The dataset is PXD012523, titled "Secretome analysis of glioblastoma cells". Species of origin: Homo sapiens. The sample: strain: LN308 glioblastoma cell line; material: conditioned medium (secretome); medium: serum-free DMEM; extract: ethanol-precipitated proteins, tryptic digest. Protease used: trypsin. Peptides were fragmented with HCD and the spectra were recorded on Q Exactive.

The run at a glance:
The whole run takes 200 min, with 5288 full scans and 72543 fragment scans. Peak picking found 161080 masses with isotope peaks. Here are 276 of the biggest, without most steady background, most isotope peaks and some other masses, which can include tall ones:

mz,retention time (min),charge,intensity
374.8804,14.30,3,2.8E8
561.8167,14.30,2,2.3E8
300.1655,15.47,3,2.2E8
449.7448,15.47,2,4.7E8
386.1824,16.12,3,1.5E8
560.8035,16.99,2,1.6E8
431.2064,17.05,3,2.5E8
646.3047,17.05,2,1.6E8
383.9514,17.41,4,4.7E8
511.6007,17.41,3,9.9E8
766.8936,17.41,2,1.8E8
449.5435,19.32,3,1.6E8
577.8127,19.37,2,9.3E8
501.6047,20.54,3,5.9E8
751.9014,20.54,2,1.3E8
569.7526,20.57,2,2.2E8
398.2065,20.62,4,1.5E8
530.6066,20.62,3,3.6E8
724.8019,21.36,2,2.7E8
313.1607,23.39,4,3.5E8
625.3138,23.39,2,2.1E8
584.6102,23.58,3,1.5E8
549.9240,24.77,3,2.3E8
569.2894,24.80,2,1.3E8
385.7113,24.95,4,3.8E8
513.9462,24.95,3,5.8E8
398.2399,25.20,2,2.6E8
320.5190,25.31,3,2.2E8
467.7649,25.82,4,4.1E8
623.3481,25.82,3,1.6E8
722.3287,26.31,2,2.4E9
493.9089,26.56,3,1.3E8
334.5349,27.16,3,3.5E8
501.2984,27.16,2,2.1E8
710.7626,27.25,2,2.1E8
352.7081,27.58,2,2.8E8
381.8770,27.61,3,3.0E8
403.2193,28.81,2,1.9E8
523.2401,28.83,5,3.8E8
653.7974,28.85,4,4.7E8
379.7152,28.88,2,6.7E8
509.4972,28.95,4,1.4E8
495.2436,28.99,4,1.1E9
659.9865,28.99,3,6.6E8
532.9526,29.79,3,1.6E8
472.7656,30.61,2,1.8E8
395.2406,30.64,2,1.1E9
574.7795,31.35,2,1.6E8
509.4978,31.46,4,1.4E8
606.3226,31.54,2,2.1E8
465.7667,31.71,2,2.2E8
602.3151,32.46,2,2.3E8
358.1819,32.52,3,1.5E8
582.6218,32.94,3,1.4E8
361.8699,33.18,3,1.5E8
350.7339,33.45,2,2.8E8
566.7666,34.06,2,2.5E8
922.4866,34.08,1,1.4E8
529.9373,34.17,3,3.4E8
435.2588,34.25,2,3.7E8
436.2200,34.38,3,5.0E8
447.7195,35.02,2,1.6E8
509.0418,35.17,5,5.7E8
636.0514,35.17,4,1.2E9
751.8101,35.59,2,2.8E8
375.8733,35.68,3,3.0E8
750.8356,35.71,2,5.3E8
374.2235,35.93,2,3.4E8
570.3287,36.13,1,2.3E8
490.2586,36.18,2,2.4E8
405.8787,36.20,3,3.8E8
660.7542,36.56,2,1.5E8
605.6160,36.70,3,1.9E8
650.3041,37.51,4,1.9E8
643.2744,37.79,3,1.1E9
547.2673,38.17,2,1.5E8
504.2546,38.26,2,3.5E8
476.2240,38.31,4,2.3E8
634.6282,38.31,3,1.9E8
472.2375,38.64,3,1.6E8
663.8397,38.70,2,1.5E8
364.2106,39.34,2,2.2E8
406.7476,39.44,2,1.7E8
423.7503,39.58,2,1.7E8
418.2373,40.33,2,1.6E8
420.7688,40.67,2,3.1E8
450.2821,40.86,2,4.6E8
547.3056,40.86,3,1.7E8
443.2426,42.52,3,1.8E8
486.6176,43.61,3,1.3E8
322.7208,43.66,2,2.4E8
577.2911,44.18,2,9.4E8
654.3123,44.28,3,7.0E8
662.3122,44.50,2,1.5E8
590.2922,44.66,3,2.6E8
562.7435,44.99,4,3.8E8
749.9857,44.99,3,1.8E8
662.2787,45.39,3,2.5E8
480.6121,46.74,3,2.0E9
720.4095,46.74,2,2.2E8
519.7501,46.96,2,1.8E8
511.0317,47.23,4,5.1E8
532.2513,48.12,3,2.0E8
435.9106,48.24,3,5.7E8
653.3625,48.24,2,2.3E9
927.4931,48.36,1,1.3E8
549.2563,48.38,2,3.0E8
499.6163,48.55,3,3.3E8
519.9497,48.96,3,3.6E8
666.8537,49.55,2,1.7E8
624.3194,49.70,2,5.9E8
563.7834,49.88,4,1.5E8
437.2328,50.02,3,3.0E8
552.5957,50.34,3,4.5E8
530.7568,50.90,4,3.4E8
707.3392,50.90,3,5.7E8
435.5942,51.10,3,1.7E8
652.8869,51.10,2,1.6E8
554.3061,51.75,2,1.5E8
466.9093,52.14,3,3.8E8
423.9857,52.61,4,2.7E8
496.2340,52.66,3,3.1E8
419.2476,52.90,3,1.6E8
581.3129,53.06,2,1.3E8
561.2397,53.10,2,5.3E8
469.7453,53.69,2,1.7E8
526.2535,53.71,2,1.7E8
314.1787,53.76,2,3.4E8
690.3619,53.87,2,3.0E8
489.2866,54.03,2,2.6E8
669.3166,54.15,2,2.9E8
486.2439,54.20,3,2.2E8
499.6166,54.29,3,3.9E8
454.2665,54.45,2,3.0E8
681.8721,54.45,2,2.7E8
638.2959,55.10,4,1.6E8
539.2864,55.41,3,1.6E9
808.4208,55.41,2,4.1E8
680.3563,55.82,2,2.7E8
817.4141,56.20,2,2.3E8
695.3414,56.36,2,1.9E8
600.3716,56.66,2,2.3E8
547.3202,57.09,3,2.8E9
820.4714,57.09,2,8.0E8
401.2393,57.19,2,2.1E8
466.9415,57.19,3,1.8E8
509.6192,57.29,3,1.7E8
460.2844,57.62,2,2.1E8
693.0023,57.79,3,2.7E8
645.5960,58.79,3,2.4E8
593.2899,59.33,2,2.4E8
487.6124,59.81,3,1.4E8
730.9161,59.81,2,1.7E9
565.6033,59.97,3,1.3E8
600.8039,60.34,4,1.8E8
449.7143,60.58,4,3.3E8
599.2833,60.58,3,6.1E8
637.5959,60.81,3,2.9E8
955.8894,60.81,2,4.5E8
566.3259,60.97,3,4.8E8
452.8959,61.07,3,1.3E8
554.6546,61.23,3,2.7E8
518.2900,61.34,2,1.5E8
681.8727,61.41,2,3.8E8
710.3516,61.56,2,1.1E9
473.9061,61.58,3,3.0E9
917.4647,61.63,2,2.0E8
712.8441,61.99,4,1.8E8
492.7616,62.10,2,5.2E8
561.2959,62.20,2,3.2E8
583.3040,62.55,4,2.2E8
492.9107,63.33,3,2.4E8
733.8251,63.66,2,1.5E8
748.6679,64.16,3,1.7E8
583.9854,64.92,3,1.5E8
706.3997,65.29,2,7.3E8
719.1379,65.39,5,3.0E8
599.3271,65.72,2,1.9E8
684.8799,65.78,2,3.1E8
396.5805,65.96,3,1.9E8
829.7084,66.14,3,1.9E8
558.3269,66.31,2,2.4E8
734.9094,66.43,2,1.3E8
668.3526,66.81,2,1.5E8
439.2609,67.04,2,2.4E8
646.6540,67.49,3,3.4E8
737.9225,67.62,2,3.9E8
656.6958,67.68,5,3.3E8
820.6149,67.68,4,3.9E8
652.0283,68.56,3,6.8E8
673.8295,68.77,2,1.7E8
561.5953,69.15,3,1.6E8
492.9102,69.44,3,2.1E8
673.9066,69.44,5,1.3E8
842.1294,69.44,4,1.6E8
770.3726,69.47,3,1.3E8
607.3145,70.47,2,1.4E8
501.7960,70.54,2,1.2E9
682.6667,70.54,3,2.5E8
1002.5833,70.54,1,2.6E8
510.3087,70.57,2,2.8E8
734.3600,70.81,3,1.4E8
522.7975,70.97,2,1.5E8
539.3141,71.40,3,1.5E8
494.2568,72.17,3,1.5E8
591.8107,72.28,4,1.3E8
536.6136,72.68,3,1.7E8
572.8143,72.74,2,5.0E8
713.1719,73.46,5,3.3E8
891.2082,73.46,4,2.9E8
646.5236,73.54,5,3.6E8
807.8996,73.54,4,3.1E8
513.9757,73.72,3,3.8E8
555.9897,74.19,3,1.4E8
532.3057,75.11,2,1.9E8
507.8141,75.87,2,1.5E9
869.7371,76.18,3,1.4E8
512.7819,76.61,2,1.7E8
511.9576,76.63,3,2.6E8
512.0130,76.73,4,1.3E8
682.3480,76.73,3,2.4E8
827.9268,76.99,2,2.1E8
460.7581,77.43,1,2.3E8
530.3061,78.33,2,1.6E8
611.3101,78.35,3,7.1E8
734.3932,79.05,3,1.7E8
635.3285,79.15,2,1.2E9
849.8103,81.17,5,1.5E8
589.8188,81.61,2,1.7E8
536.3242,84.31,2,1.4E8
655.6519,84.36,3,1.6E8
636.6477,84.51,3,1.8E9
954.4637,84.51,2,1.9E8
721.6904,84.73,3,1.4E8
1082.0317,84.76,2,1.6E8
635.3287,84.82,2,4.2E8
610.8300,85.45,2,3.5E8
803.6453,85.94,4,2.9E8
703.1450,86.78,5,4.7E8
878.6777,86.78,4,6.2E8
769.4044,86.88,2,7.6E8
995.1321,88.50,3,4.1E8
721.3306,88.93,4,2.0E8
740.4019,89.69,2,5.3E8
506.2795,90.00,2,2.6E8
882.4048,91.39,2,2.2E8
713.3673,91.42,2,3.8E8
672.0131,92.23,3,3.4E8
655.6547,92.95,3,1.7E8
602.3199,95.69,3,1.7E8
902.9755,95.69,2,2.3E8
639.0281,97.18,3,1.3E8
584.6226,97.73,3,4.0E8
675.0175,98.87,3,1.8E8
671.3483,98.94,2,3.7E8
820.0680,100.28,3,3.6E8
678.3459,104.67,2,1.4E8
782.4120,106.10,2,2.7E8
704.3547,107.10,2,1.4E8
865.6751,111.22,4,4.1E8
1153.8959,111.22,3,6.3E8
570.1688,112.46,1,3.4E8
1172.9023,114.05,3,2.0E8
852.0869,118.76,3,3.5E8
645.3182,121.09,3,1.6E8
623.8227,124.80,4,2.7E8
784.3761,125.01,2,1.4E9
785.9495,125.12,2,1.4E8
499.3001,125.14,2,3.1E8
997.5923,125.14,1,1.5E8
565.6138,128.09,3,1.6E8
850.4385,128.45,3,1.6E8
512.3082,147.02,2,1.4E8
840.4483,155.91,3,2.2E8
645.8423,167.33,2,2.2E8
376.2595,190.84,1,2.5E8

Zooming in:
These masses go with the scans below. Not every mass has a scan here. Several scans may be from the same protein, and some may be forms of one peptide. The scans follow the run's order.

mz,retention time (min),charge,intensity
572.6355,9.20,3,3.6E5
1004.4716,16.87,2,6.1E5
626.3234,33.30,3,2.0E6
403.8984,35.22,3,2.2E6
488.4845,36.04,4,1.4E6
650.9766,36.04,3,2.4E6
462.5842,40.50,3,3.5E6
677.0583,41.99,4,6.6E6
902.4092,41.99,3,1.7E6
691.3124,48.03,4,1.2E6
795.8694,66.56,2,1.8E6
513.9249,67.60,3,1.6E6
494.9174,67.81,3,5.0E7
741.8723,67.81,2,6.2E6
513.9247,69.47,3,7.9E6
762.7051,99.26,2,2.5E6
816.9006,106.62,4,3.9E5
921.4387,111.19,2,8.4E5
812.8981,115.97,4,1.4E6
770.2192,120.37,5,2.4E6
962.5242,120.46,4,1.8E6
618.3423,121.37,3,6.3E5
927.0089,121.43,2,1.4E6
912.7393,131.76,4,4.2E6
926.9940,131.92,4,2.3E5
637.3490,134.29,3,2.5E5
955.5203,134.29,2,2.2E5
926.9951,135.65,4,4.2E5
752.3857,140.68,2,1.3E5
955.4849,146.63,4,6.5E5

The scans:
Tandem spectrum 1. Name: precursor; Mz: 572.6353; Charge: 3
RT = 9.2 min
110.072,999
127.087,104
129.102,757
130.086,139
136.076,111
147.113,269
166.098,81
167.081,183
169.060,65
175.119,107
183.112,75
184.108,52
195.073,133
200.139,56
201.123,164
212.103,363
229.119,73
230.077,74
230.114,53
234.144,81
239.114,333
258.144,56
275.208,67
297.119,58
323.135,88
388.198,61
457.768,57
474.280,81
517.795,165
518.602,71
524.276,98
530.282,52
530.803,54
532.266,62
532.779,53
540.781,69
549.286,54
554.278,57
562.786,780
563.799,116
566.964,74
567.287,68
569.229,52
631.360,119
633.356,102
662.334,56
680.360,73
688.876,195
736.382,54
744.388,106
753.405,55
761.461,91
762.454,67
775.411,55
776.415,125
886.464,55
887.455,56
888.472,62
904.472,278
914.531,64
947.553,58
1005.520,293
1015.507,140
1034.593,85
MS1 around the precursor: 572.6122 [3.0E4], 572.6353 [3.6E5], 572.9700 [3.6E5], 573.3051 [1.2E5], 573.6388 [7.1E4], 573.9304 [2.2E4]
Ions assigned:
y1 +K: 147.11
y2 +K: 275.21
y5 +ETQ: 633.36
y8 +SVK: 947.55
y8²⁺: 474.28
y9 +S: 1034.59
y9²⁺: 517.80
y11²⁺ +NL: 631.36
y12²⁺ +D: 688.88
b2 +[+26.0157]-QG: 212.10
b5 +QDN: 569.23
y1-H2O: 129.10
y1-NH3: 130.09
y12-NH3²⁺: 680.36
y13-NH3²⁺: 744.39
b2-NH3: 195.07
b3-NH3: 323.14
a1: 127.09
a2: 184.11
precursor-NH3³⁺: 566.96
Call: [+26.0157]-QGQDNLSSVKETQKK [85%] / anything else [15%]

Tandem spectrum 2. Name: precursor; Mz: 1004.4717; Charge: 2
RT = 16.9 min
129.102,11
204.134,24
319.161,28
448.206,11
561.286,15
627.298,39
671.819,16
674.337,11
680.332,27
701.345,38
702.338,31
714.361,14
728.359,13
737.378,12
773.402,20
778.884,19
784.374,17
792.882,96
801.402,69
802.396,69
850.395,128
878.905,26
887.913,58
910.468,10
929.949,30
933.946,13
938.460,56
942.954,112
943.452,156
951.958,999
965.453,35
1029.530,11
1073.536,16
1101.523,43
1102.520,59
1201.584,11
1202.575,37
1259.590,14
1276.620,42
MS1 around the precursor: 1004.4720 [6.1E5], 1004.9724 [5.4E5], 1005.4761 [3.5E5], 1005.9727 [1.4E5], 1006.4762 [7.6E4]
Ions assigned: no assignments
Call: no reliable match

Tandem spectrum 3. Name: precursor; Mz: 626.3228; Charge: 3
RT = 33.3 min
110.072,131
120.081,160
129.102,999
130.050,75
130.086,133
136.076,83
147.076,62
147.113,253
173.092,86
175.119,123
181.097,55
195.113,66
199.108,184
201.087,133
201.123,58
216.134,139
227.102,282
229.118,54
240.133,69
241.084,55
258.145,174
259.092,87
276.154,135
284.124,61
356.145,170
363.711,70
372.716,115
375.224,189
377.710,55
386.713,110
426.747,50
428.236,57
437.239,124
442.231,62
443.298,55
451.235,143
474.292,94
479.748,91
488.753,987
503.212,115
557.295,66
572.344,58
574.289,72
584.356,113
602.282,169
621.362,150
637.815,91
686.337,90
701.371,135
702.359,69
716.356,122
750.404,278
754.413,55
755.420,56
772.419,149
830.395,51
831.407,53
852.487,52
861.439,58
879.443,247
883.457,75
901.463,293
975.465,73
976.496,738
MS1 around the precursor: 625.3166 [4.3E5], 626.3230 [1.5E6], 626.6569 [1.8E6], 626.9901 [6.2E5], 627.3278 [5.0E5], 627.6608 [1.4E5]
Ions assigned:
y1 +K: 147.11
y2 +E: 276.15
y3 +V: 375.22
y4 +V: 474.29
y5 +F: 621.36
y6 +E: 750.40
y7 +E: 879.44
y8 +P: 976.50
y8²⁺: 488.75
y14²⁺: 831.41
b2 +SK: 216.13
b4 +KV: 443.30
b5 +E: 572.34
b7 +EA: 772.42
b7²⁺: 386.71
b8 +E: 901.46
b8²⁺: 451.24
y1-H2O: 129.10
y1-NH3: 130.09
y2-H2O: 258.15
y7-H2O: 861.44
y8-H2O²⁺: 479.75
b2-NH3: 199.11
b7-H2O: 754.41
b7-H2O²⁺: 377.71
b8-H2O: 883.46
b8-H2O²⁺: 442.23
internal EA-CO: 173.09
internal EA: 201.09
internal VE-CO: 201.12
internal EP: 227.10
internal VE: 229.12
internal EE-H2O: 241.08
internal EE: 259.09
internal EPE: 356.15
internal PEEF: 503.21
internal PEEFV: 602.28
imm. F: 120.08
Call: SKKVEEAEPEEFVVEK [99%]

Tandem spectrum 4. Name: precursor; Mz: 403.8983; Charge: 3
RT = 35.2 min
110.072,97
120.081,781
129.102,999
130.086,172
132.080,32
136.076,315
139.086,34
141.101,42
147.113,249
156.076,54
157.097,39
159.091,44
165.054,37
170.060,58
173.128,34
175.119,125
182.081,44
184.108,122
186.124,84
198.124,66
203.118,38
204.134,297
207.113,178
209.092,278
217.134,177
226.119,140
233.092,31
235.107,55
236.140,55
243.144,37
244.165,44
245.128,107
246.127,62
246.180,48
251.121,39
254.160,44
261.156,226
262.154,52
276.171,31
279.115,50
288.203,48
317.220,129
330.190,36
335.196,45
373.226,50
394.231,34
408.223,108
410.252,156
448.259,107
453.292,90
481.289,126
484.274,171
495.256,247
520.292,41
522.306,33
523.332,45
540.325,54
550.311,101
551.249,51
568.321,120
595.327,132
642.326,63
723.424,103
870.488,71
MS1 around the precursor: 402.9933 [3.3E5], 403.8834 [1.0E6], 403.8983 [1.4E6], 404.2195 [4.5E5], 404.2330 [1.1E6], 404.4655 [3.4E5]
Ions assigned:
y1 +K: 147.11
y2 +G: 204.13
y3 +L: 317.22
y4 +M: 448.26
y5 +F: 595.33
y6 +K: 723.42
y7 +F: 870.49
y8²⁺ +P: 484.27
b2 +NK: 243.14
y1-H2O: 129.10
y1-NH3: 130.09
y2-H2O: 186.12
b2-NH3: 226.12
internal KPF: 373.23
internal PFKF: 520.29
imm. F: 120.08
Call: NKPFKFMLGK [99%]
Likely also present: RPVGASFSFGGK, 3+, precursor 403.88. Ions: b2 254.16, y3 261.16, y4 408.22, b4 410.25, b5 481.29, y5 495.26, b6 568.32, y6 642.33

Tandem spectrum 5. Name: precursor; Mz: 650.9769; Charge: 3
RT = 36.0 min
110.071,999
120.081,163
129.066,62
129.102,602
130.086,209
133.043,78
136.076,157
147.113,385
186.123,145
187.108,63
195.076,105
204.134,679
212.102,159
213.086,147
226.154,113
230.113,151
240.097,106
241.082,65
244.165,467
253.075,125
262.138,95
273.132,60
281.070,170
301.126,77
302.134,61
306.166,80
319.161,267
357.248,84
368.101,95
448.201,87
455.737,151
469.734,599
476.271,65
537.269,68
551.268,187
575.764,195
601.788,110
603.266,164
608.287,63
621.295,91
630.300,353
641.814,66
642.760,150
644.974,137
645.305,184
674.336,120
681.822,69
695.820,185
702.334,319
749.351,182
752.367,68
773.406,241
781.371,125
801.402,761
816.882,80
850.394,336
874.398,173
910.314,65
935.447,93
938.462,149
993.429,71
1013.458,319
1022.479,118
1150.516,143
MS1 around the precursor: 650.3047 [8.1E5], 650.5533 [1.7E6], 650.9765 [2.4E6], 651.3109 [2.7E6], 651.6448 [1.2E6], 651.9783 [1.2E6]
Ions assigned:
y1 +K: 147.11
y2 +G: 204.13
y3 +D: 319.16
y4 +E: 448.20
y7 +GML: 749.35
y8 +T: 850.39
y9 +Y: 1013.46
y10 +H: 1150.52
y10²⁺: 575.76
b5: 603.27
b5²⁺: 302.13
b6 +V: 702.33
b7 +V: 801.40
b8 +H: 938.46
b8²⁺: 469.73
b9²⁺ +Y: 551.27
b10²⁺ +T: 601.79
b11²⁺ +G: 630.30
b12²⁺ +M: 695.82
b13²⁺ +L: 752.37
b14²⁺ +E: 816.88
b15²⁺ +D: 874.40
y1-H2O: 129.10
y1-NH3: 130.09
y2-H2O: 186.12
y2-NH3: 187.11
b11-H2O²⁺: 621.30
a6: 674.34
a7: 773.41
precursor-H2O³⁺: 644.97
precursor-NH3³⁺: 645.31
internal QT-H2O: 212.10
internal QT: 230.11
imm. H: 110.07
imm. C(cam): 133.04
imm. Y: 136.08
Call: RGQTC[+57.0215]VVHYTGMLEDGK [99%]

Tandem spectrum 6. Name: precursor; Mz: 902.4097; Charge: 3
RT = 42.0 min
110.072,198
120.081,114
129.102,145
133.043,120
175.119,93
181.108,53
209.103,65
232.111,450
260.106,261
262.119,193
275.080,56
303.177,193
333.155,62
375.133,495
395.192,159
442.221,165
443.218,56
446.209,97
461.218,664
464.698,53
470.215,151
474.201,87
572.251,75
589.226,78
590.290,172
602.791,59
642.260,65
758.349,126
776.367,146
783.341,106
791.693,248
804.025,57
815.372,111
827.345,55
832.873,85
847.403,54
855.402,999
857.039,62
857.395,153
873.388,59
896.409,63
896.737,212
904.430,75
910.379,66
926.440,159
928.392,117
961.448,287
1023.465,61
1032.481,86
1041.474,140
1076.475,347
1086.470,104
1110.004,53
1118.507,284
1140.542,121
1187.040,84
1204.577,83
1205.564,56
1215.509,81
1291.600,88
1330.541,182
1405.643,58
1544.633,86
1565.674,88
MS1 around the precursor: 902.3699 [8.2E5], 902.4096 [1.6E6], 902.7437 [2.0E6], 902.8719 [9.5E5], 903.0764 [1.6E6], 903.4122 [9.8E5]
Ions assigned:
y1 +R: 175.12
y2 +Q: 303.18
y5 +GTE: 590.29
y6 +W: 776.37
y7 +A: 847.40
y8 +G: 904.43
y9 +G: 961.45
y10 +D: 1076.48
y11 +K: 1204.58
y11²⁺: 602.79
y12 +S: 1291.60
y13 +N: 1405.64
y14 +C[+57.0215]: 1565.67
y14²⁺: 783.34
y15²⁺ +V: 832.87
y19²⁺: 1032.48
y21²⁺ +GD: 1118.51
y22²⁺ +H: 1187.04
y22³⁺: 791.69
b2 +FN: 262.12
b3 +A: 333.16
b4 +H: 470.22
b6 +GD: 642.26
b8 +AN: 827.35
b9 +T: 928.39
b9²⁺: 464.70
b10 +I: 1041.47
b11 +V: 1140.54
b15²⁺: 815.37
b9-H2O: 910.38
b10-H2O: 1023.47
a4: 442.22
precursor-H2O³⁺: 896.41
precursor-NH3³⁺: 896.74
internal AH-CO: 181.11
internal AH: 209.10
internal VC[+57.0215]-CO: 232.11
internal VC[+57.0215]: 260.11
internal C[+57.0215]N: 275.08
internal WGTE: 474.20
imm. H: 110.07
imm. F: 120.08
imm. C(cam): 133.04
Call: FNAHGDANTIVC[+57.0215]NSKDGGAWGTEQR [99%]

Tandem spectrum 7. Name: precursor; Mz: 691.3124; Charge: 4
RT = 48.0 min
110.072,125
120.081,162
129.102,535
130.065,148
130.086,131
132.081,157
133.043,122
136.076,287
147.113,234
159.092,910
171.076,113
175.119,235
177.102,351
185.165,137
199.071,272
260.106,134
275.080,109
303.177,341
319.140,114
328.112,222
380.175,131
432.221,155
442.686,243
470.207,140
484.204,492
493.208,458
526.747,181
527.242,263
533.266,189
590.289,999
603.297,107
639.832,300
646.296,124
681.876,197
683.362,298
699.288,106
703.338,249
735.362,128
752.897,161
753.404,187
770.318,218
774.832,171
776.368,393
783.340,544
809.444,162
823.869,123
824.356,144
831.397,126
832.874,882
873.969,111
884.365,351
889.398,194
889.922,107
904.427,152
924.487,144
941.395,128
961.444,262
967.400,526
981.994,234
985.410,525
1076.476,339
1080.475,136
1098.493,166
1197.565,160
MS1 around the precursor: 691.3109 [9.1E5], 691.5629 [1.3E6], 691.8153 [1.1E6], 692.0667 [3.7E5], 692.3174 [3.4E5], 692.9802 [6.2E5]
Compared with scan 6, the neutral mass is about 57.01 Da heavier. Shared peaks include scan 6's y2, y5, y6, y8, y9, y10, y14²⁺ and y15²⁺. Moved by the same mass, divided by the ion's charge: that scan's b2 to 319.14, b6 to 699.29, b8 to 884.37, b9 to 985.41, b9²⁺ to 493.21.
Ions assigned:
y1 +R: 175.12
y2 +Q: 303.18
y3 +E: 432.22
y4 +T: 533.27
y5 +G: 590.29
y6 +W: 776.37
y8 +GA: 904.43
y9 +G: 961.44
y10 +D: 1076.48
y14²⁺: 783.34
y15²⁺ +V: 832.87
b2 +[+57.0215]-FN: 319.14
b4 +AH: 527.24
b6 +GD: 699.29
b7 +A: 770.32
b8 +N: 884.37
b8²⁺: 442.69
b9 +T: 985.41
b9²⁺: 493.21
b10 +I: 1098.49
b11 +V: 1197.57
y6-NH3²⁺: 380.18
y14-NH3²⁺: 774.83
y15-H2O²⁺: 823.87
y15-NH3²⁺: 824.36
b9-H2O: 967.40
b9-H2O²⁺: 484.20
b10-H2O: 1080.48
a1: 177.10
internal VC[+57.0215]: 260.11
internal C[+57.0215]N: 275.08
imm. H: 110.07
imm. F: 120.08
imm. C(cam): 133.04
imm. W: 159.09
Call: [+57.0215]-FNAHGDANTIVC[+57.0215]NSKDGGAWGTEQR [50%] / FNAH[+57.0215]GDANTIVC[+57.0215]NSKDGGAWGTEQR [10%] / anything else [40%]
Too few site-determining ions to place the modification firmly.

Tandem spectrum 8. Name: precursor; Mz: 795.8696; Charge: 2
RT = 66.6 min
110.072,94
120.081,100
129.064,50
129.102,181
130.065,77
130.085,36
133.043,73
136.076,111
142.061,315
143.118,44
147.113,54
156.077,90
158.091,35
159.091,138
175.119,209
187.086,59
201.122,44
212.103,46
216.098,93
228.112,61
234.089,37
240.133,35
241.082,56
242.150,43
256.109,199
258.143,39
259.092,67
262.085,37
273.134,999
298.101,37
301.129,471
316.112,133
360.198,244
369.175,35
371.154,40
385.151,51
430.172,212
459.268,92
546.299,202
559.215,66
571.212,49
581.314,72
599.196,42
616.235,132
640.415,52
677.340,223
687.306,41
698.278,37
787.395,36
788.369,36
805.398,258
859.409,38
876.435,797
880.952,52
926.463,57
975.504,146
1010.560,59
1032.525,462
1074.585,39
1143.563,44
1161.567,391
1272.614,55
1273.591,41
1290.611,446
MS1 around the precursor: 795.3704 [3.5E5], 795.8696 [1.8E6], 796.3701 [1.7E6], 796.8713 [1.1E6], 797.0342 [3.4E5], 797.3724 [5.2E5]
Ions assigned:
y1 +R: 175.12
y3 +GQ: 360.20
y4 +V: 459.27
y5 +S: 546.30
y6 +M: 677.34
y7 +Q: 805.40
y8 +A: 876.44
y9 +V: 975.50
y10 +G: 1032.53
y11 +E: 1161.57
y12 +E: 1290.61
b2 +[+57.0215]-GW: 301.13
b3 +E: 430.17
b4 +E: 559.22
b5 +G: 616.24
y1-NH3: 158.09
y7-NH3: 788.37
y8-NH3: 859.41
y11-H2O: 1143.56
y12-NH3: 1273.59
a2: 273.13
internal EE-H2O: 241.08
internal EE: 259.09
internal EEG-H2O: 298.10
internal EEG: 316.11
imm. W: 159.09
Call: [+57.0215]-GWEEGVAQMSVGQR [70%] / anything else [30%]

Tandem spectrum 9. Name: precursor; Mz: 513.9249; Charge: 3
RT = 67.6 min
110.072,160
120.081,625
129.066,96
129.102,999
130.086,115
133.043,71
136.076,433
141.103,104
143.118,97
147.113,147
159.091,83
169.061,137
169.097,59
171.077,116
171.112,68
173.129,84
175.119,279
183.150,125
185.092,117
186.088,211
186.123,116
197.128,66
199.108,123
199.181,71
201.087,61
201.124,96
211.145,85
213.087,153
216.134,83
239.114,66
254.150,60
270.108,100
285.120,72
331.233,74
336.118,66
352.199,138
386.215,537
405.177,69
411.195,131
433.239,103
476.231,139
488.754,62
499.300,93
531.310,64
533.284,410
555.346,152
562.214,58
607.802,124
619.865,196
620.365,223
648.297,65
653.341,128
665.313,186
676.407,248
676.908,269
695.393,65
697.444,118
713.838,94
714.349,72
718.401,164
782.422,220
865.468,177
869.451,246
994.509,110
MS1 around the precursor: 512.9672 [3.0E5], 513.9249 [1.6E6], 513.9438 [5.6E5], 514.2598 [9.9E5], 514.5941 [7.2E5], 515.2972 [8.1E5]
Ions assigned:
y1 +R: 175.12
y3 +PN: 386.22
y4 +F: 533.28
y5 +K[+57.0215]: 718.40
y6 +F: 865.47
y6²⁺: 433.24
y7 +E: 994.51
y9²⁺ +GY: 607.80
y10²⁺ +D: 665.31
y11²⁺ +P: 713.84
y11³⁺: 476.23
b2 +LP: 211.15
y7-H2O²⁺: 488.75
a2: 183.15
internal PDG: 270.11
internal DGY: 336.12
internal PDGYE: 562.21
imm. F: 120.08
imm. Y: 136.08
Call: LPDGYEFK[+57.0215]FPNR [90%]

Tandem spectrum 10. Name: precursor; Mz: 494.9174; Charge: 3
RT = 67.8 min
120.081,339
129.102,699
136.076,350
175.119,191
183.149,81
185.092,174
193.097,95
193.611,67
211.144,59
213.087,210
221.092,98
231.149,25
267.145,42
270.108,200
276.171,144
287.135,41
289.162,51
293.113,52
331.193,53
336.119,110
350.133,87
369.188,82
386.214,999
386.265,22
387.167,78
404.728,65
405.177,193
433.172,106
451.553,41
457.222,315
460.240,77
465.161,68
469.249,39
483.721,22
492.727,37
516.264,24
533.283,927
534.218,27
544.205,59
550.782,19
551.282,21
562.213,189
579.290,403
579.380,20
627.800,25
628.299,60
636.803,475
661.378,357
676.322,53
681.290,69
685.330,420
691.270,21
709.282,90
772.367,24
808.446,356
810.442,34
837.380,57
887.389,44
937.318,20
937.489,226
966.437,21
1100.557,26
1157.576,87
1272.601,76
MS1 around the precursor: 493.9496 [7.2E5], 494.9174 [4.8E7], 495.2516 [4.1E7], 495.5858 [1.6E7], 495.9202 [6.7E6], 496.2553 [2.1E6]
Against scan 9, the neutral mass is about 57.02 Da lighter. Shared peaks include scan 9's b2, y1, y3 and y4. Shifted by that mass, divided by the ion's charge: scan 9's y5 to 661.38, y6 to 808.45, y6²⁺ to 404.73, y7 to 937.49, y9²⁺ to 579.29.
Ions assigned:
y1 +R: 175.12
y2 +N: 289.16
y3 +P: 386.21
y3²⁺: 193.61
y4 +F: 533.28
y4²⁺: 267.15
y5 +K: 661.38
y5²⁺: 331.19
y6 +F: 808.45
y6²⁺: 404.73
y7 +E: 937.49
y7²⁺: 469.25
y8 +Y: 1100.56
y8²⁺: 550.78
y9 +G: 1157.58
y9²⁺: 579.29
y10 +D: 1272.60
y10²⁺: 636.80
y11²⁺ +P: 685.33
y11³⁺: 457.22
b2 +LP: 211.14
y3-NH3: 369.19
y7-H2O²⁺: 460.24
y10-H2O²⁺: 627.80
y11-H2O²⁺: 676.32
a2: 183.15
internal PD-CO: 185.09
internal GY-CO: 193.10
internal PD: 213.09
internal GY: 221.09
internal PDG: 270.11
internal FK: 276.17
internal YE: 293.11
internal DGY: 336.12
internal GYE: 350.13
internal PDGY: 433.17
internal DGYE: 465.16
internal PDGYE: 562.21
internal PDGYEF: 709.28
imm. F: 120.08
imm. Y: 136.08
y8²⁺ isotope: 551.28
Call: LPDGYEFKFPNR [99%]

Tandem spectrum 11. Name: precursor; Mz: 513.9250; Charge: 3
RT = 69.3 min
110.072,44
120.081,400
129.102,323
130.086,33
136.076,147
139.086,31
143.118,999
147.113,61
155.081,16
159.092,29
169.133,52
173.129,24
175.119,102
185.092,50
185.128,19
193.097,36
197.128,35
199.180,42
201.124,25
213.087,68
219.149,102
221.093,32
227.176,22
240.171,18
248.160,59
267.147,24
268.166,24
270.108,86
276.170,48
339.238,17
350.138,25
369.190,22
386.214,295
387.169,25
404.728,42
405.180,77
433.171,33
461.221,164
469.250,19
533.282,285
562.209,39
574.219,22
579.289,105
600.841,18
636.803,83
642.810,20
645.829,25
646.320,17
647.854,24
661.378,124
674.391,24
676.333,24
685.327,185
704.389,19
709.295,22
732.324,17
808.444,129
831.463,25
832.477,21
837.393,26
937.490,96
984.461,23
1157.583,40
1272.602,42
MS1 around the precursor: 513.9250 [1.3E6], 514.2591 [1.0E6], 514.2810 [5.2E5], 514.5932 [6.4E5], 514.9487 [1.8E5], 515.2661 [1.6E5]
Same precursor as scan 9, but 2 min later. A modification may sit on another residue here, which would move the fragments between the two sites. Recurring here: that scan's y1, y3 and y4.
Ions assigned:
y1 +R: 175.12
y3 +PN: 386.21
y4 +F: 533.28
y4²⁺: 267.15
y5 +K: 661.38
y6 +F: 808.44
y6²⁺: 404.73
y7 +E: 937.49
y7²⁺: 469.25
y9 +GY: 1157.58
y9²⁺: 579.29
y10 +D: 1272.60
y10²⁺: 636.80
y11²⁺ +P: 685.33
b2 +[+57.0215]-LP: 268.17
b6: 732.32
y3-NH3: 369.19
y11-H2O²⁺: 676.33
a1: 143.12
a2: 240.17
internal PD-CO: 185.09
internal GY-CO: 193.10
internal PD: 213.09
internal GY: 221.09
internal PDG: 270.11
internal FK: 276.17
internal GYE: 350.14
internal PDGY: 433.17
imm. F: 120.08
imm. Y: 136.08
Call: [+57.0215]-LPDGYEFKFPNR [85%] / anything else [15%]

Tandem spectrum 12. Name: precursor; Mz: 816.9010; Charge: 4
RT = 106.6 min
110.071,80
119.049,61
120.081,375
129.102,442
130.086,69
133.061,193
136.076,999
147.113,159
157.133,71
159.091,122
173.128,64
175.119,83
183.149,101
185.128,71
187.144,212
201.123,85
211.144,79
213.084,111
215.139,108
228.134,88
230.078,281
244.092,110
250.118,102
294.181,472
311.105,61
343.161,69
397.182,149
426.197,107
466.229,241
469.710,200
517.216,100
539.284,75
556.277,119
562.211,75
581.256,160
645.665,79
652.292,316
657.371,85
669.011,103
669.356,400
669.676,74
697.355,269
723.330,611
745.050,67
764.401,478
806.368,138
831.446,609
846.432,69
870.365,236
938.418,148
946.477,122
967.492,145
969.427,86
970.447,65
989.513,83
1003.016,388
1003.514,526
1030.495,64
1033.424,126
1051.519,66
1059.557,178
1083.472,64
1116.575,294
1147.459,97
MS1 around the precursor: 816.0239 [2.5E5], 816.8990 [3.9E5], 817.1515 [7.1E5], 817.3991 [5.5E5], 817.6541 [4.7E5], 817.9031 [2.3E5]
Ions assigned:
y1 +K: 147.11
y2 +F: 294.18
y4 +GD: 466.23
y5 +D: 581.26
y6 +A: 652.29
y7 +A: 723.33
y8 +M[+15.9949]: 870.37
y9 +Y: 1033.42
y9²⁺: 517.22
b2 +LP: 211.14
b14²⁺: 846.43
b16²⁺ +LE: 967.49
b17²⁺ +A: 1003.02
b17³⁺: 669.01
b18²⁺ +I: 1059.56
b19²⁺ +N: 1116.58
y1-H2O: 129.10
y1-NH3: 130.09
y8-CH4SO: 806.37
y9-CH4SO: 969.43
y10-CH4SO: 1083.47
a2: 183.15
internal AI-CO: 157.13
internal AI: 185.13
internal LN: 228.13
internal ADG: 244.09
internal YM[+15.9949]: 311.11
internal PDGYE: 562.21
imm. F: 120.08
imm. Y: 136.08
b17²⁺ isotope: 1003.51
Call: LPDGYEFKFPNRLNLEAINYM[+15.9949]AADGDFK [90%]

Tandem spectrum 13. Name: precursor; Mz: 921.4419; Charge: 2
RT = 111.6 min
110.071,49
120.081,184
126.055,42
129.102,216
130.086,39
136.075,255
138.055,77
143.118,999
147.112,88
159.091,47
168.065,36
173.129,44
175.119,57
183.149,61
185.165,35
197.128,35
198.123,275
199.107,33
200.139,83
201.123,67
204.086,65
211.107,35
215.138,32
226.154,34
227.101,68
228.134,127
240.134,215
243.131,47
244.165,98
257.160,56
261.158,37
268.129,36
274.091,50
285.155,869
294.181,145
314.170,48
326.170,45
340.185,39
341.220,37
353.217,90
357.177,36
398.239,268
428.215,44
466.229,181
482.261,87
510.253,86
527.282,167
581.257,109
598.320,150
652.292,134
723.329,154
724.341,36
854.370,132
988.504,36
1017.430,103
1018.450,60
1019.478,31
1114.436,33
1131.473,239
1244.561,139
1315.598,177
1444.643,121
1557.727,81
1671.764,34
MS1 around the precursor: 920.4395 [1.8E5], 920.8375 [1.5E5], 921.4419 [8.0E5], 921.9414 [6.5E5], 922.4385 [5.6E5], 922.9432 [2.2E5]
Compared with scan 12, the neutral mass is about 1422.71 Da lighter. Shared peaks include that scan's y1, y2, y4, y5, y6 and y7.
Ions assigned:
y1 +K: 147.11
y2 +F: 294.18
y4 +GD: 466.23
y5 +D: 581.26
y6 +A: 652.29
y7 +A: 723.33
y8 +M: 854.37
y9 +Y: 1017.43
y10 +N: 1131.47
y11 +I: 1244.56
y12 +A: 1315.60
y13 +E: 1444.64
y14 +L: 1557.73
y15 +N: 1671.76
b2 +[+57.0215]-LN: 285.16
b3 +L: 398.24
b4 +E: 527.28
b5 +A: 598.32
b8 +INY: 988.50
y1-H2O: 129.10
y1-NH3: 130.09
b2-NH3: 268.13
b4-NH3: 510.25
a1: 143.12
a2: 257.16
internal NL-CO: 200.14
internal LE-CO: 215.14
internal NL: 228.13
internal LE: 243.13
internal LEA: 314.17
internal NLE: 357.18
internal NLEA: 428.22
imm. F: 120.08
imm. Y: 136.08
Call: [+57.0215]-LNLEAINYMAADGDFK [80%] / anything else [20%]

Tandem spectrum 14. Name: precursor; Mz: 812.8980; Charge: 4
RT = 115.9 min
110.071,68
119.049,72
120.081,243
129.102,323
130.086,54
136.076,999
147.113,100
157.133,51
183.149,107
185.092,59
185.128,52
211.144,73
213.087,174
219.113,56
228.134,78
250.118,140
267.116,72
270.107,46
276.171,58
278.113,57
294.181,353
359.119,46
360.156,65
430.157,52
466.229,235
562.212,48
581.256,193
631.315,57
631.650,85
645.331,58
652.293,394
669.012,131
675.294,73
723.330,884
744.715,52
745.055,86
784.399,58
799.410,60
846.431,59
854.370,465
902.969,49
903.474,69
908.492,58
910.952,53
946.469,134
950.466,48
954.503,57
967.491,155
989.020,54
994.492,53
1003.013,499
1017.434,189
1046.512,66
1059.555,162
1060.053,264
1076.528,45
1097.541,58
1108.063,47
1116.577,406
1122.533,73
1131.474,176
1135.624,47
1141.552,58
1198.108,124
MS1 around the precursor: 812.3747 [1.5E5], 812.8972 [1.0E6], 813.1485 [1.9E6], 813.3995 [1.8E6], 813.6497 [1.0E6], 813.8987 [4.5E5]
Relative to scan 12, the neutral mass is about 16.01 Da lighter. Shared peaks include scan 12's b18²⁺, b19²⁺, y1, y2, y4, y5, y6 and y7. Shifted by that mass: scan 12's y8 to 854.37, y9 to 1017.43.
Ions assigned:
y1 +K: 147.11
y2 +F: 294.18
y4 +GD: 466.23
y5 +D: 581.26
y6 +A: 652.29
y7 +A: 723.33
y8 +M: 854.37
y9 +Y: 1017.43
y10 +N: 1131.47
y19²⁺: 1076.53
b2 +LP: 211.14
b6: 675.29
b8 +FK: 950.47
b14²⁺: 846.43
b15²⁺ +L: 902.97
b16²⁺ +E: 967.49
b16³⁺: 645.33
b17²⁺ +A: 1003.01
b17³⁺: 669.01
b18²⁺ +I: 1059.56
b19²⁺ +N: 1116.58
b19³⁺: 744.72
b20²⁺ +Y: 1198.11
y1-H2O: 129.10
y1-NH3: 130.09
y2-H2O: 276.17
y20-NH3²⁺: 1141.55
b17-NH3²⁺: 994.49
b19-NH3²⁺: 1108.06
a2: 183.15
internal AI-CO: 157.13
internal PD-CO: 185.09
internal AI: 185.13
internal PD: 213.09
internal LN: 228.13
internal NY-CO: 250.12
internal PDG: 270.11
internal NY: 278.11
internal ADGD: 359.12
internal PDGYE: 562.21
imm. F: 120.08
imm. Y: 136.08
b19³⁺ isotope: 745.06
b15²⁺ isotope: 903.47
b18²⁺ isotope: 1060.05
Call: LPDGYEFKFPNRLNLEAINYMAADGDFK [99%]

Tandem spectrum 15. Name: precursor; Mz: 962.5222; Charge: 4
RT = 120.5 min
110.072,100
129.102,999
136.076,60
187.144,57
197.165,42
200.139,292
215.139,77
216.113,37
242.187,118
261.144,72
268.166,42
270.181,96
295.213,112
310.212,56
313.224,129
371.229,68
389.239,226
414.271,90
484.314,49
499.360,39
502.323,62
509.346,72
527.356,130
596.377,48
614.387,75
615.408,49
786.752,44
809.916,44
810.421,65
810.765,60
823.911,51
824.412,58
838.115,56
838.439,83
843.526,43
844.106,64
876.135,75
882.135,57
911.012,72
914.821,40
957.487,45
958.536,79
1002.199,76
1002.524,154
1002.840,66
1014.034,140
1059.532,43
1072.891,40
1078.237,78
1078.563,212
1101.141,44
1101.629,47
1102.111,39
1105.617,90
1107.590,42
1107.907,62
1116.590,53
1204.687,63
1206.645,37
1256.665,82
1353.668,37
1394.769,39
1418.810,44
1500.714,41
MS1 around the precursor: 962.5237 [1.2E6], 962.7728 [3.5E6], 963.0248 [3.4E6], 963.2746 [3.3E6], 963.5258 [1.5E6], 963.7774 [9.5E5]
Ions assigned:
y2 +LE: 261.14
y3 +K: 389.24
y4 +L: 502.32
y5 +L: 615.41
y7 +VE: 843.53
y8 +D: 958.54
y9 +F: 1105.62
y10 +V: 1204.69
y12 +TL: 1418.81
y16²⁺: 911.01
y20²⁺: 1101.14
y30³⁺: 1078.56
y31³⁺ +S: 1107.59
b2 +AK: 200.14
b3 +L: 313.22
b4 +T: 414.27
b5 +I: 527.36
b6 +S: 614.39
b16²⁺: 823.91
b19²⁺ +PGI: 957.49
b20²⁺ +I: 1014.03
b23³⁺ +PPH: 786.75
b24³⁺ +A: 810.42
b25³⁺ +T: 844.11
b27³⁺ +LV: 914.82
b29³⁺ +FD: 1002.20
b31³⁺ +VE: 1078.24
y3-H2O: 371.23
y4-H2O: 484.31
b3-H2O: 295.21
b5-H2O: 509.35
b6-H2O: 596.38
b25-H2O²⁺: 1256.67
a5: 499.36
internal LT-CO: 187.14
internal LT: 215.14
internal KL: 242.19
internal PGI: 268.17
imm. H: 110.07
imm. Y: 136.08
b16²⁺ isotope: 824.41
Call: AKLTISPDYAYGATGHPGIIPPHATLVFDVELLKLE [99%]

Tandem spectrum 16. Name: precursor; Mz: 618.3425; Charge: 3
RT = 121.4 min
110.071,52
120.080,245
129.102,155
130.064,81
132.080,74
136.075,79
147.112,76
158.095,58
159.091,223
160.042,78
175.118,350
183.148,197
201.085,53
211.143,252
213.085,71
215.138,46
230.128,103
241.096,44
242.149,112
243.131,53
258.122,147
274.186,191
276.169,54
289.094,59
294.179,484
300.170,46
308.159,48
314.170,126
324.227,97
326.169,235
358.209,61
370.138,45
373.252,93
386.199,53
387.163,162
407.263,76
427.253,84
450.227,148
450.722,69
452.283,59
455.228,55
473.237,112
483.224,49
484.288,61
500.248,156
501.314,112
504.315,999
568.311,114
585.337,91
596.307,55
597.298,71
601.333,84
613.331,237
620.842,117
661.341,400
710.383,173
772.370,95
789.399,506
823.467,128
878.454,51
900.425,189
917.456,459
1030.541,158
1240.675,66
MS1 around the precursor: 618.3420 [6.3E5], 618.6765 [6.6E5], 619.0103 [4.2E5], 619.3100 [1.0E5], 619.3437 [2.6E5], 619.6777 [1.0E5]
Ions assigned:
y1 +R: 175.12
y2 +V: 274.19
y3 +V: 373.25
y4 +Q: 501.31
y5 +C[+57.0215]: 661.34
y6 +Q: 789.40
y7 +Q: 917.46
y8 +L: 1030.54
y10 +PL: 1240.68
y10²⁺: 620.84
b2 +WA: 258.12
b3 +E: 387.16
b4 +L: 500.25
b5 +L: 613.33
b6 +P: 710.38
b7 +L: 823.47
y4-NH3: 484.29
y6-NH3: 772.37
y7-NH3: 900.43
y7-NH3²⁺: 450.72
a2: 230.13
a5: 585.34
internal LP-CO: 183.15
internal AE: 201.09
internal LP: 211.14
internal EL-CO: 215.14
internal LQ: 242.15
internal EL: 243.13
internal QC[+57.0215]: 289.09
internal AEL: 314.17
internal LLP: 324.23
internal AELL: 427.25
internal PLLQ: 452.28
imm. W: 159.09
Call: WAELLPLLQQC[+57.0215]QVVR [99%]

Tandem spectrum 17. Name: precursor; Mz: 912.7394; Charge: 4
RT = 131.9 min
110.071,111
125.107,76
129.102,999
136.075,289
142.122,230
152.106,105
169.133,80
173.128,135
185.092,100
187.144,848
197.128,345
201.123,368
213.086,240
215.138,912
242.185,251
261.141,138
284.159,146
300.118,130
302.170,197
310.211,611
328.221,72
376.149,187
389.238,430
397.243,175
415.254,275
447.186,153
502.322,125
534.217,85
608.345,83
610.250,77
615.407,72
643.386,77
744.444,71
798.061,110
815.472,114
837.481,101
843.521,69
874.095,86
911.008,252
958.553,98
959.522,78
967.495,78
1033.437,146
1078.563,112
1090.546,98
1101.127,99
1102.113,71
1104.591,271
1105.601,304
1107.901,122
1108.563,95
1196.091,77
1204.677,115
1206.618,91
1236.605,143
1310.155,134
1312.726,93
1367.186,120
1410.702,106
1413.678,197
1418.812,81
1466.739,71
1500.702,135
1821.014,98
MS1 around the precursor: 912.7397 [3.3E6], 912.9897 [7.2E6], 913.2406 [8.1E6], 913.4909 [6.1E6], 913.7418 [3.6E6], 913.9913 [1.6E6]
Compared with scan 15, this peptide measures about 199.13 Da lighter. Recurring here: that scan's y7, y8, y9, y10, y12, y16²⁺, y20²⁺ and y30³⁺. Shifted by that mass: scan 15's b4 to 215.14 (b2 here), b5 to 328.22 (b3 here), b6 to 415.25 (b4 here).
Ions assigned:
y2 +LE: 261.14
y3 +K: 389.24
y4 +L: 502.32
y5 +L: 615.41
y6 +E: 744.44
y7 +V: 843.52
y8 +D: 958.55
y9 +F: 1105.60
y10 +V: 1204.68
y12 +TL: 1418.81
y16: 1821.01
y16²⁺: 911.01
y20²⁺: 1101.13
y25²⁺: 1312.73
y30³⁺: 1078.56
b2 +LT: 215.14
b3 +I: 328.22
b4 +S: 415.25
b2-H2O: 197.13
b3-H2O: 310.21
b4-H2O: 397.24
a2: 187.14
internal IS-CO: 173.13
internal SP: 185.09
internal IS: 201.12
internal PD: 213.09
internal LK: 242.19
internal TIS-H2O: 284.16
internal SPD: 300.12
internal TIS: 302.17
internal PDY: 376.15
internal PDYA: 447.19
internal PDYAY: 610.25
imm. H: 110.07
imm. Y: 136.08
Call: LTISPDYAYGATGHPGIIPPHATLVFDVELLKLE [90%]

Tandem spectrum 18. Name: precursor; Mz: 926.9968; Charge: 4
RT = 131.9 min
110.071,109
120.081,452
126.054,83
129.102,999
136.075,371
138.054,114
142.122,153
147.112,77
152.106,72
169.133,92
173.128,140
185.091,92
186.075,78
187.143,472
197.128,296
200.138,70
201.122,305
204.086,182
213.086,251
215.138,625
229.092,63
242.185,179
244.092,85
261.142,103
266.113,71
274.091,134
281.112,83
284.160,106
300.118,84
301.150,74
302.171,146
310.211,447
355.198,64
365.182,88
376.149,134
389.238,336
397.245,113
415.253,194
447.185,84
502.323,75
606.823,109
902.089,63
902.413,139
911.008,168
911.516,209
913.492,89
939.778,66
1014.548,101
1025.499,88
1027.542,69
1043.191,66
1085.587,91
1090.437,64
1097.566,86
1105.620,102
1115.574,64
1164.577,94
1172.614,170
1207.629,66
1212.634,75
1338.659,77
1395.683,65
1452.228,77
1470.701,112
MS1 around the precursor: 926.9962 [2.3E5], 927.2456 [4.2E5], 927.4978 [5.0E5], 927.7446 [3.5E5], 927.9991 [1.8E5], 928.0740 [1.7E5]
Ions assigned:
y2 +LE: 261.14
y3 +K: 389.24
y4 +L: 502.32
y9: 1105.62
y16²⁺: 911.01
y30³⁺: 1097.57
b2 +LT: 215.14
b4 +IS: 415.25
b2-H2O: 197.13
b3-H2O: 310.21
b4-H2O: 397.25
a2: 187.14
internal TIS-H2O: 284.16
internal SPD: 300.12
internal TIS: 302.17
internal PDY: 376.15
internal PDYA: 447.19
imm. H: 110.07
imm. F: 120.08
imm. Y: 136.08
y16²⁺ isotope: 911.52
Call: LTISPDYAYGATGH[+57.0215]PGIIPPHATLVFDVELLKLE [30%] / anything else [70%]

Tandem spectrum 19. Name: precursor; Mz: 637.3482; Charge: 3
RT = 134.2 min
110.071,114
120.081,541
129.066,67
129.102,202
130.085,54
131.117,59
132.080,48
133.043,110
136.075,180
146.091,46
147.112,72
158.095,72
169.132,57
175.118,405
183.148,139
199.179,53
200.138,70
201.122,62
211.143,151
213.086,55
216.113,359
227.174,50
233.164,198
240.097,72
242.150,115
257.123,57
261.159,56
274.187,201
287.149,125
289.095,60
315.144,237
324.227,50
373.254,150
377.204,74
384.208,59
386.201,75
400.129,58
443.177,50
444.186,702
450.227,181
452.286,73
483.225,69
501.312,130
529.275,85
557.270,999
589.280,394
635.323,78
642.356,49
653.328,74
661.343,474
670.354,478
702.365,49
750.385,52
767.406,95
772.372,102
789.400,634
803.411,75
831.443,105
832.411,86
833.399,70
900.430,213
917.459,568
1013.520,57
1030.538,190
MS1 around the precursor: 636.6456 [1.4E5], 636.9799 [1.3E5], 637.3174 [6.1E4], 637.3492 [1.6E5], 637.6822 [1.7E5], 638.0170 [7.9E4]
Compared with scan 16, this peptide measures about 57.02 Da heavier. The peaks in common include scan 16's y1, y2, y3, y4, y5, y6, y7 and y8. Shifted by that mass: that scan's b2 to 315.14, b3 to 444.19, b4 to 557.27, b5 to 670.35, b6 to 767.41.
Ions assigned:
y1 +R: 175.12
y2 +V: 274.19
y3 +V: 373.25
y4 +Q: 501.31
y5 +C[+57.0215]: 661.34
y6 +Q: 789.40
y7 +Q: 917.46
y8 +L: 1030.54
b2 +[+57.0215]-WA: 315.14
b3 +E: 444.19
b4 +L: 557.27
b5 +L: 670.35
b6 +P: 767.41
y6-NH3: 772.37
y7-NH3: 900.43
y8-NH3: 1013.52
a1: 216.11
a2: 287.15
a4: 529.28
a5: 642.36
internal LP-CO: 183.15
internal LL-CO: 199.18
internal LP: 211.14
internal LL: 227.17
internal LQ: 242.15
internal QQ: 257.12
internal QC[+57.0215]: 289.10
internal LLP: 324.23
internal PLLQ: 452.29
imm. C(cam): 133.04
Call: [+57.0215]-WAELLPLLQQC[+57.0215]QVVR [75%] / anything else [25%]

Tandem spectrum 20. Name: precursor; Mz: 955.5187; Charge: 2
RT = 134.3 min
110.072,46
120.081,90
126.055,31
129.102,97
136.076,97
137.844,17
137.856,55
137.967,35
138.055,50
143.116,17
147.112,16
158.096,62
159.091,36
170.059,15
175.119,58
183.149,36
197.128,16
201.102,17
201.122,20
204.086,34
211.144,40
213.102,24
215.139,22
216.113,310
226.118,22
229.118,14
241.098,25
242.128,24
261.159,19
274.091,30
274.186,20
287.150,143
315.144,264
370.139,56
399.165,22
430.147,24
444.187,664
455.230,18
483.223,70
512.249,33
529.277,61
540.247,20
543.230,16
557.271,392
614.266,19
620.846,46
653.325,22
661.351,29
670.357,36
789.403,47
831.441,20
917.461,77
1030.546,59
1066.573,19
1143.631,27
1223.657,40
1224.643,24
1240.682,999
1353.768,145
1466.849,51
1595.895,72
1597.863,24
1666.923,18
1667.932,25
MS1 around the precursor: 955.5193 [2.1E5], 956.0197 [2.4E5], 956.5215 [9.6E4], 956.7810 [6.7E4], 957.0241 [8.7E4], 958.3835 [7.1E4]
Relative to scan 16, the neutral mass is about 57.02 Da heavier. Recurring here: that scan's y1, y2, y5, y6, y7, y8, y10 and y10²⁺. Shifted by that mass: scan 16's b2 to 315.14, b3 to 444.19, b4 to 557.27, b5 to 670.36.
Ions assigned:
y1 +R: 175.12
y2 +V: 274.19
y5 +C[+57.0215]QV: 661.35
y6 +Q: 789.40
y7 +Q: 917.46
y8 +L: 1030.55
y9 +L: 1143.63
y10 +P: 1240.68
y10²⁺: 620.85
y11 +L: 1353.77
y12 +L: 1466.85
y13 +E: 1595.90
y14 +A: 1666.92
b2 +[+57.0215]-WA: 315.14
b3 +E: 444.19
b4 +L: 557.27
b5 +L: 670.36
y10-NH3: 1223.66
a1: 216.11
a2: 287.15
a4: 529.28
internal LP-CO: 183.15
internal LP: 211.14
imm. W: 159.09
y14 isotope: 1667.93
Call: [+57.0215]-WAELLPLLQQC[+57.0215]QVVR [90%]

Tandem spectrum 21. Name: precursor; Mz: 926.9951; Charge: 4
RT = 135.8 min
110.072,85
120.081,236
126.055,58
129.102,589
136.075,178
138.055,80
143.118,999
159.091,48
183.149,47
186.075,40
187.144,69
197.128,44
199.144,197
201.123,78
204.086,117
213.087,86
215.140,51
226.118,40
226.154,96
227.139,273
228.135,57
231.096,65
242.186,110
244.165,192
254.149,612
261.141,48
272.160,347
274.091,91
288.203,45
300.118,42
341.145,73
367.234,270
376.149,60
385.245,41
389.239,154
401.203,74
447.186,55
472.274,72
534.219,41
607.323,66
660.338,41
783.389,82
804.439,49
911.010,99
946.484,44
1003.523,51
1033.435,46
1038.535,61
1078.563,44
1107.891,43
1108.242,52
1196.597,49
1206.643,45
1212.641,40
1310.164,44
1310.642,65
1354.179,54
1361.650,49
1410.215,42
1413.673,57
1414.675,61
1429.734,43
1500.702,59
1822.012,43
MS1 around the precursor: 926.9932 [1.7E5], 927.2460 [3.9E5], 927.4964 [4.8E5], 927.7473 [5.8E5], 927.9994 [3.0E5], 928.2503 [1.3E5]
Ions assigned:
y2 +LE: 261.14
y3 +K: 389.24
y16²⁺: 911.01
y30³⁺: 1078.56
b2 +[+57.0215]-LT: 272.16
b3 +I: 385.25
b4 +S: 472.27
b12: 1310.64
b2-H2O: 254.15
b3-H2O: 367.23
a1: 143.12
a2: 244.17
internal TI-CO: 187.14
internal TI-H2O: 197.13
internal IS: 201.12
internal PD: 213.09
internal TI: 215.14
internal LK: 242.19
internal SPD: 300.12
internal PDY: 376.15
internal PDYA: 447.19
imm. H: 110.07
imm. F: 120.08
imm. Y: 136.08
Call: [+57.0215]-LTISPDYAYGATGHPGIIPPHATLVFDVELLKLE [35%] / anything else [65%]

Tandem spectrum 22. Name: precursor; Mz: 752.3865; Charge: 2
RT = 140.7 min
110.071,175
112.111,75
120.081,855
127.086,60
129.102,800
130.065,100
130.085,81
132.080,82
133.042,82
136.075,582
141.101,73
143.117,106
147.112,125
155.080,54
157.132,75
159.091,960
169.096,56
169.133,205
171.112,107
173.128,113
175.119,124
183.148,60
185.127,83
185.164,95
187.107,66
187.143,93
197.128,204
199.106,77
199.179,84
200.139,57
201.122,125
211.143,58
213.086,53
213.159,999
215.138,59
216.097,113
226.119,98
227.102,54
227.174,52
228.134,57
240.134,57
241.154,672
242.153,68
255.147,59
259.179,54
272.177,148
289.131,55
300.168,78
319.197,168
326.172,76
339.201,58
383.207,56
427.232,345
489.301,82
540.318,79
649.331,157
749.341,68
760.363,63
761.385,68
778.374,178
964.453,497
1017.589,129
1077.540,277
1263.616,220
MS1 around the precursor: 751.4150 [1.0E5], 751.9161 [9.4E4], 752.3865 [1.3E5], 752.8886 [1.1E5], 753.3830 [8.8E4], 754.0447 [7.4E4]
Ions assigned:
y1 +K: 147.11
y3 +TA: 319.20
y5 +GI: 489.30
y6 +C[+57.0215]: 649.33
y7 +E: 778.37
y8 +W: 964.45
y9 +I: 1077.54
y10 +W: 1263.62
b2 +[+26.0157]-TL: 241.15
b3 +W: 427.23
b4 +I: 540.32
y1-H2O: 129.10
y1-NH3: 130.09
y2-H2O: 200.14
y2-NH3: 201.12
y7-H2O: 760.36
a2: 213.16
internal GI-CO: 143.12
internal GI: 171.11
internal IT-CO: 187.14
internal IT-H2O: 197.13
internal IT: 215.14
internal LW-CO: 272.18
internal LW: 300.17
imm. C(cam): 133.04
imm. W: 159.09
Call: [+26.0157]-TLWIWEC[+57.0215]GITAK [80%] / anything else [20%]

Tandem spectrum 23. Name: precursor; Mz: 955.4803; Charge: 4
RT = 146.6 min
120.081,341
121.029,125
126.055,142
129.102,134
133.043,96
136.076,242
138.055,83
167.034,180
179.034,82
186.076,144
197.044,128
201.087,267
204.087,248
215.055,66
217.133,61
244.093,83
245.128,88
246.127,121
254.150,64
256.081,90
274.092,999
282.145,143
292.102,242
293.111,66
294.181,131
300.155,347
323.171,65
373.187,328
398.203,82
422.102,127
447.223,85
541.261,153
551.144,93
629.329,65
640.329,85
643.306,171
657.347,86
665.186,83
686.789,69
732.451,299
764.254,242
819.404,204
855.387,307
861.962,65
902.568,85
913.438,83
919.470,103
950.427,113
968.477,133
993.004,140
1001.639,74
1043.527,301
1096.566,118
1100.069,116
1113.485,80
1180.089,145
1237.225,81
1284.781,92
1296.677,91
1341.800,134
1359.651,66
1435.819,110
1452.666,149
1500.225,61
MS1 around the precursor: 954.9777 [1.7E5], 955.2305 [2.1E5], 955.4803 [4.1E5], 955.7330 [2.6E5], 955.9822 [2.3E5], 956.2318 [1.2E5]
Ions assigned:
y2 +FK: 294.18
y5 +GYE: 643.31
y7 +PD: 855.39
y8 +L: 968.48
y9 +K: 1096.57
y11 +TV: 1296.68
y15²⁺: 861.96
y16²⁺ +D: 919.47
y17²⁺ +F: 993.00
y18²⁺ +T: 1043.53
y19²⁺ +I: 1100.07
y20²⁺ +C[+57.0215]: 1180.09
b2 +EA: 201.09
b3 +V: 300.16
b4 +F: 447.22
b7 +PFQ: 819.40
b13: 1359.65
y1-H2O: 129.10
y11-NH3²⁺: 640.33
b3-H2O: 282.15
internal PFQ: 373.19
internal PGSVAE: 541.26
imm. F: 120.08
imm. C(cam): 133.04
imm. Y: 136.08
Call: EAVFPFQPGSVAEVC[+57.0215]ITFDQANLTVKLPDGYEFK as its M+2 isotope [99%]

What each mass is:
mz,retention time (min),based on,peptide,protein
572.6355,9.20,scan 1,[+26.0157]-QGQDNLSSVKETQKK,ERP29
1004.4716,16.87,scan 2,unlabelled,-
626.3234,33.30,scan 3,SKKVEEAEPEEFVVEK,CBX3
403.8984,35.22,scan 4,NKPFKFMLGK,FKBP1A (or a close relative)
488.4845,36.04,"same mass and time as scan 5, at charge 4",RGQTC[+57.0215]VVHYTGMLEDGK,FKBP1A
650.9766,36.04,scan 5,RGQTC[+57.0215]VVHYTGMLEDGK,FKBP1A
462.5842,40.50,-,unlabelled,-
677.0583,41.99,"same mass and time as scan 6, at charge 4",FNAHGDANTIVC[+57.0215]NSKDGGAWGTEQR,LGALS1
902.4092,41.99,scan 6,FNAHGDANTIVC[+57.0215]NSKDGGAWGTEQR,LGALS1
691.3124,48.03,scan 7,[+57.0215]-FNAHGDANTIVC[+57.0215]NSKDGGAWGTEQR (uncertain),"LGALS1, if the peptide is right"
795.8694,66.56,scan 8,[+57.0215]-GWEEGVAQMSVGQR (uncertain),"FKBP1A, if the peptide is right"
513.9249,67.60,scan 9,LPDGYEFK[+57.0215]FPNR,LGALS1
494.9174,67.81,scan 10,LPDGYEFKFPNR,LGALS1
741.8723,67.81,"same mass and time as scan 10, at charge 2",LPDGYEFKFPNR,LGALS1
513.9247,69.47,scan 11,[+57.0215]-LPDGYEFKFPNR,LGALS1
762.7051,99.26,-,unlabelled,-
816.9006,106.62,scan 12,LPDGYEFKFPNRLNLEAINYM[+15.9949]AADGDFK,LGALS1
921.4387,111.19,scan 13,[+57.0215]-LNLEAINYMAADGDFK (uncertain),"LGALS1, if the peptide is right"
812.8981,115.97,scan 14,LPDGYEFKFPNRLNLEAINYMAADGDFK,LGALS1
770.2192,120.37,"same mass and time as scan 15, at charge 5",AKLTISPDYAYGATGHPGIIPPHATLVFDVELLKLE,FKBP1A (or a close relative)
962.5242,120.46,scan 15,AKLTISPDYAYGATGHPGIIPPHATLVFDVELLKLE,FKBP1A (or a close relative)
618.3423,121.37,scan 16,WAELLPLLQQC[+57.0215]QVVR,RNH1
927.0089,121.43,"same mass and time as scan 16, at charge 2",WAELLPLLQQC[+57.0215]QVVR,RNH1
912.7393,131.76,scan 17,LTISPDYAYGATGHPGIIPPHATLVFDVELLKLE,FKBP1A (or a close relative)
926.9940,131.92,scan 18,LTISPDYAYGATGH[+57.0215]PGIIPPHATLVFDVELLKLE (only a guess),"FKBP1A (or a close relative), if the peptide is right"
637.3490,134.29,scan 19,[+57.0215]-WAELLPLLQQC[+57.0215]QVVR (uncertain),"RNH1, if the peptide is right"
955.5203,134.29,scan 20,[+57.0215]-WAELLPLLQQC[+57.0215]QVVR,RNH1
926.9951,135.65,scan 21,[+57.0215]-LTISPDYAYGATGHPGIIPPHATLVFDVELLKLE (only a guess),"FKBP1A (or a close relative), if the peptide is right"
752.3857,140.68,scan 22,[+26.0157]-TLWIWEC[+57.0215]GITAK (uncertain),"RNH1, if the peptide is right"
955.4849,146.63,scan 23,EAVFPFQPGSVAEVC[+57.0215]ITFDQANLTVKLPDGYEFK as its M+2 isotope,LGALS1

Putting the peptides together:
- Scans 4, 5, 15 and 17: 4 peptides of Peptidyl-prolyl cis-trans isomerase FKBP1A (FKBP1A, P62942). These scans cover residues 19-35, 44-53 and 73-108 of its 108 residues. 3 of the peptides could also come from a close relative. Scans 8, 18 and 21 may belong here too.
- Scans 6, 9, 10, 11, 12, 14 and 23: 4 peptides of Galectin-1 (LGALS1, P09382). These scans cover residues 50-128 of its 135 residues. Scans 7 and 13 may belong here too.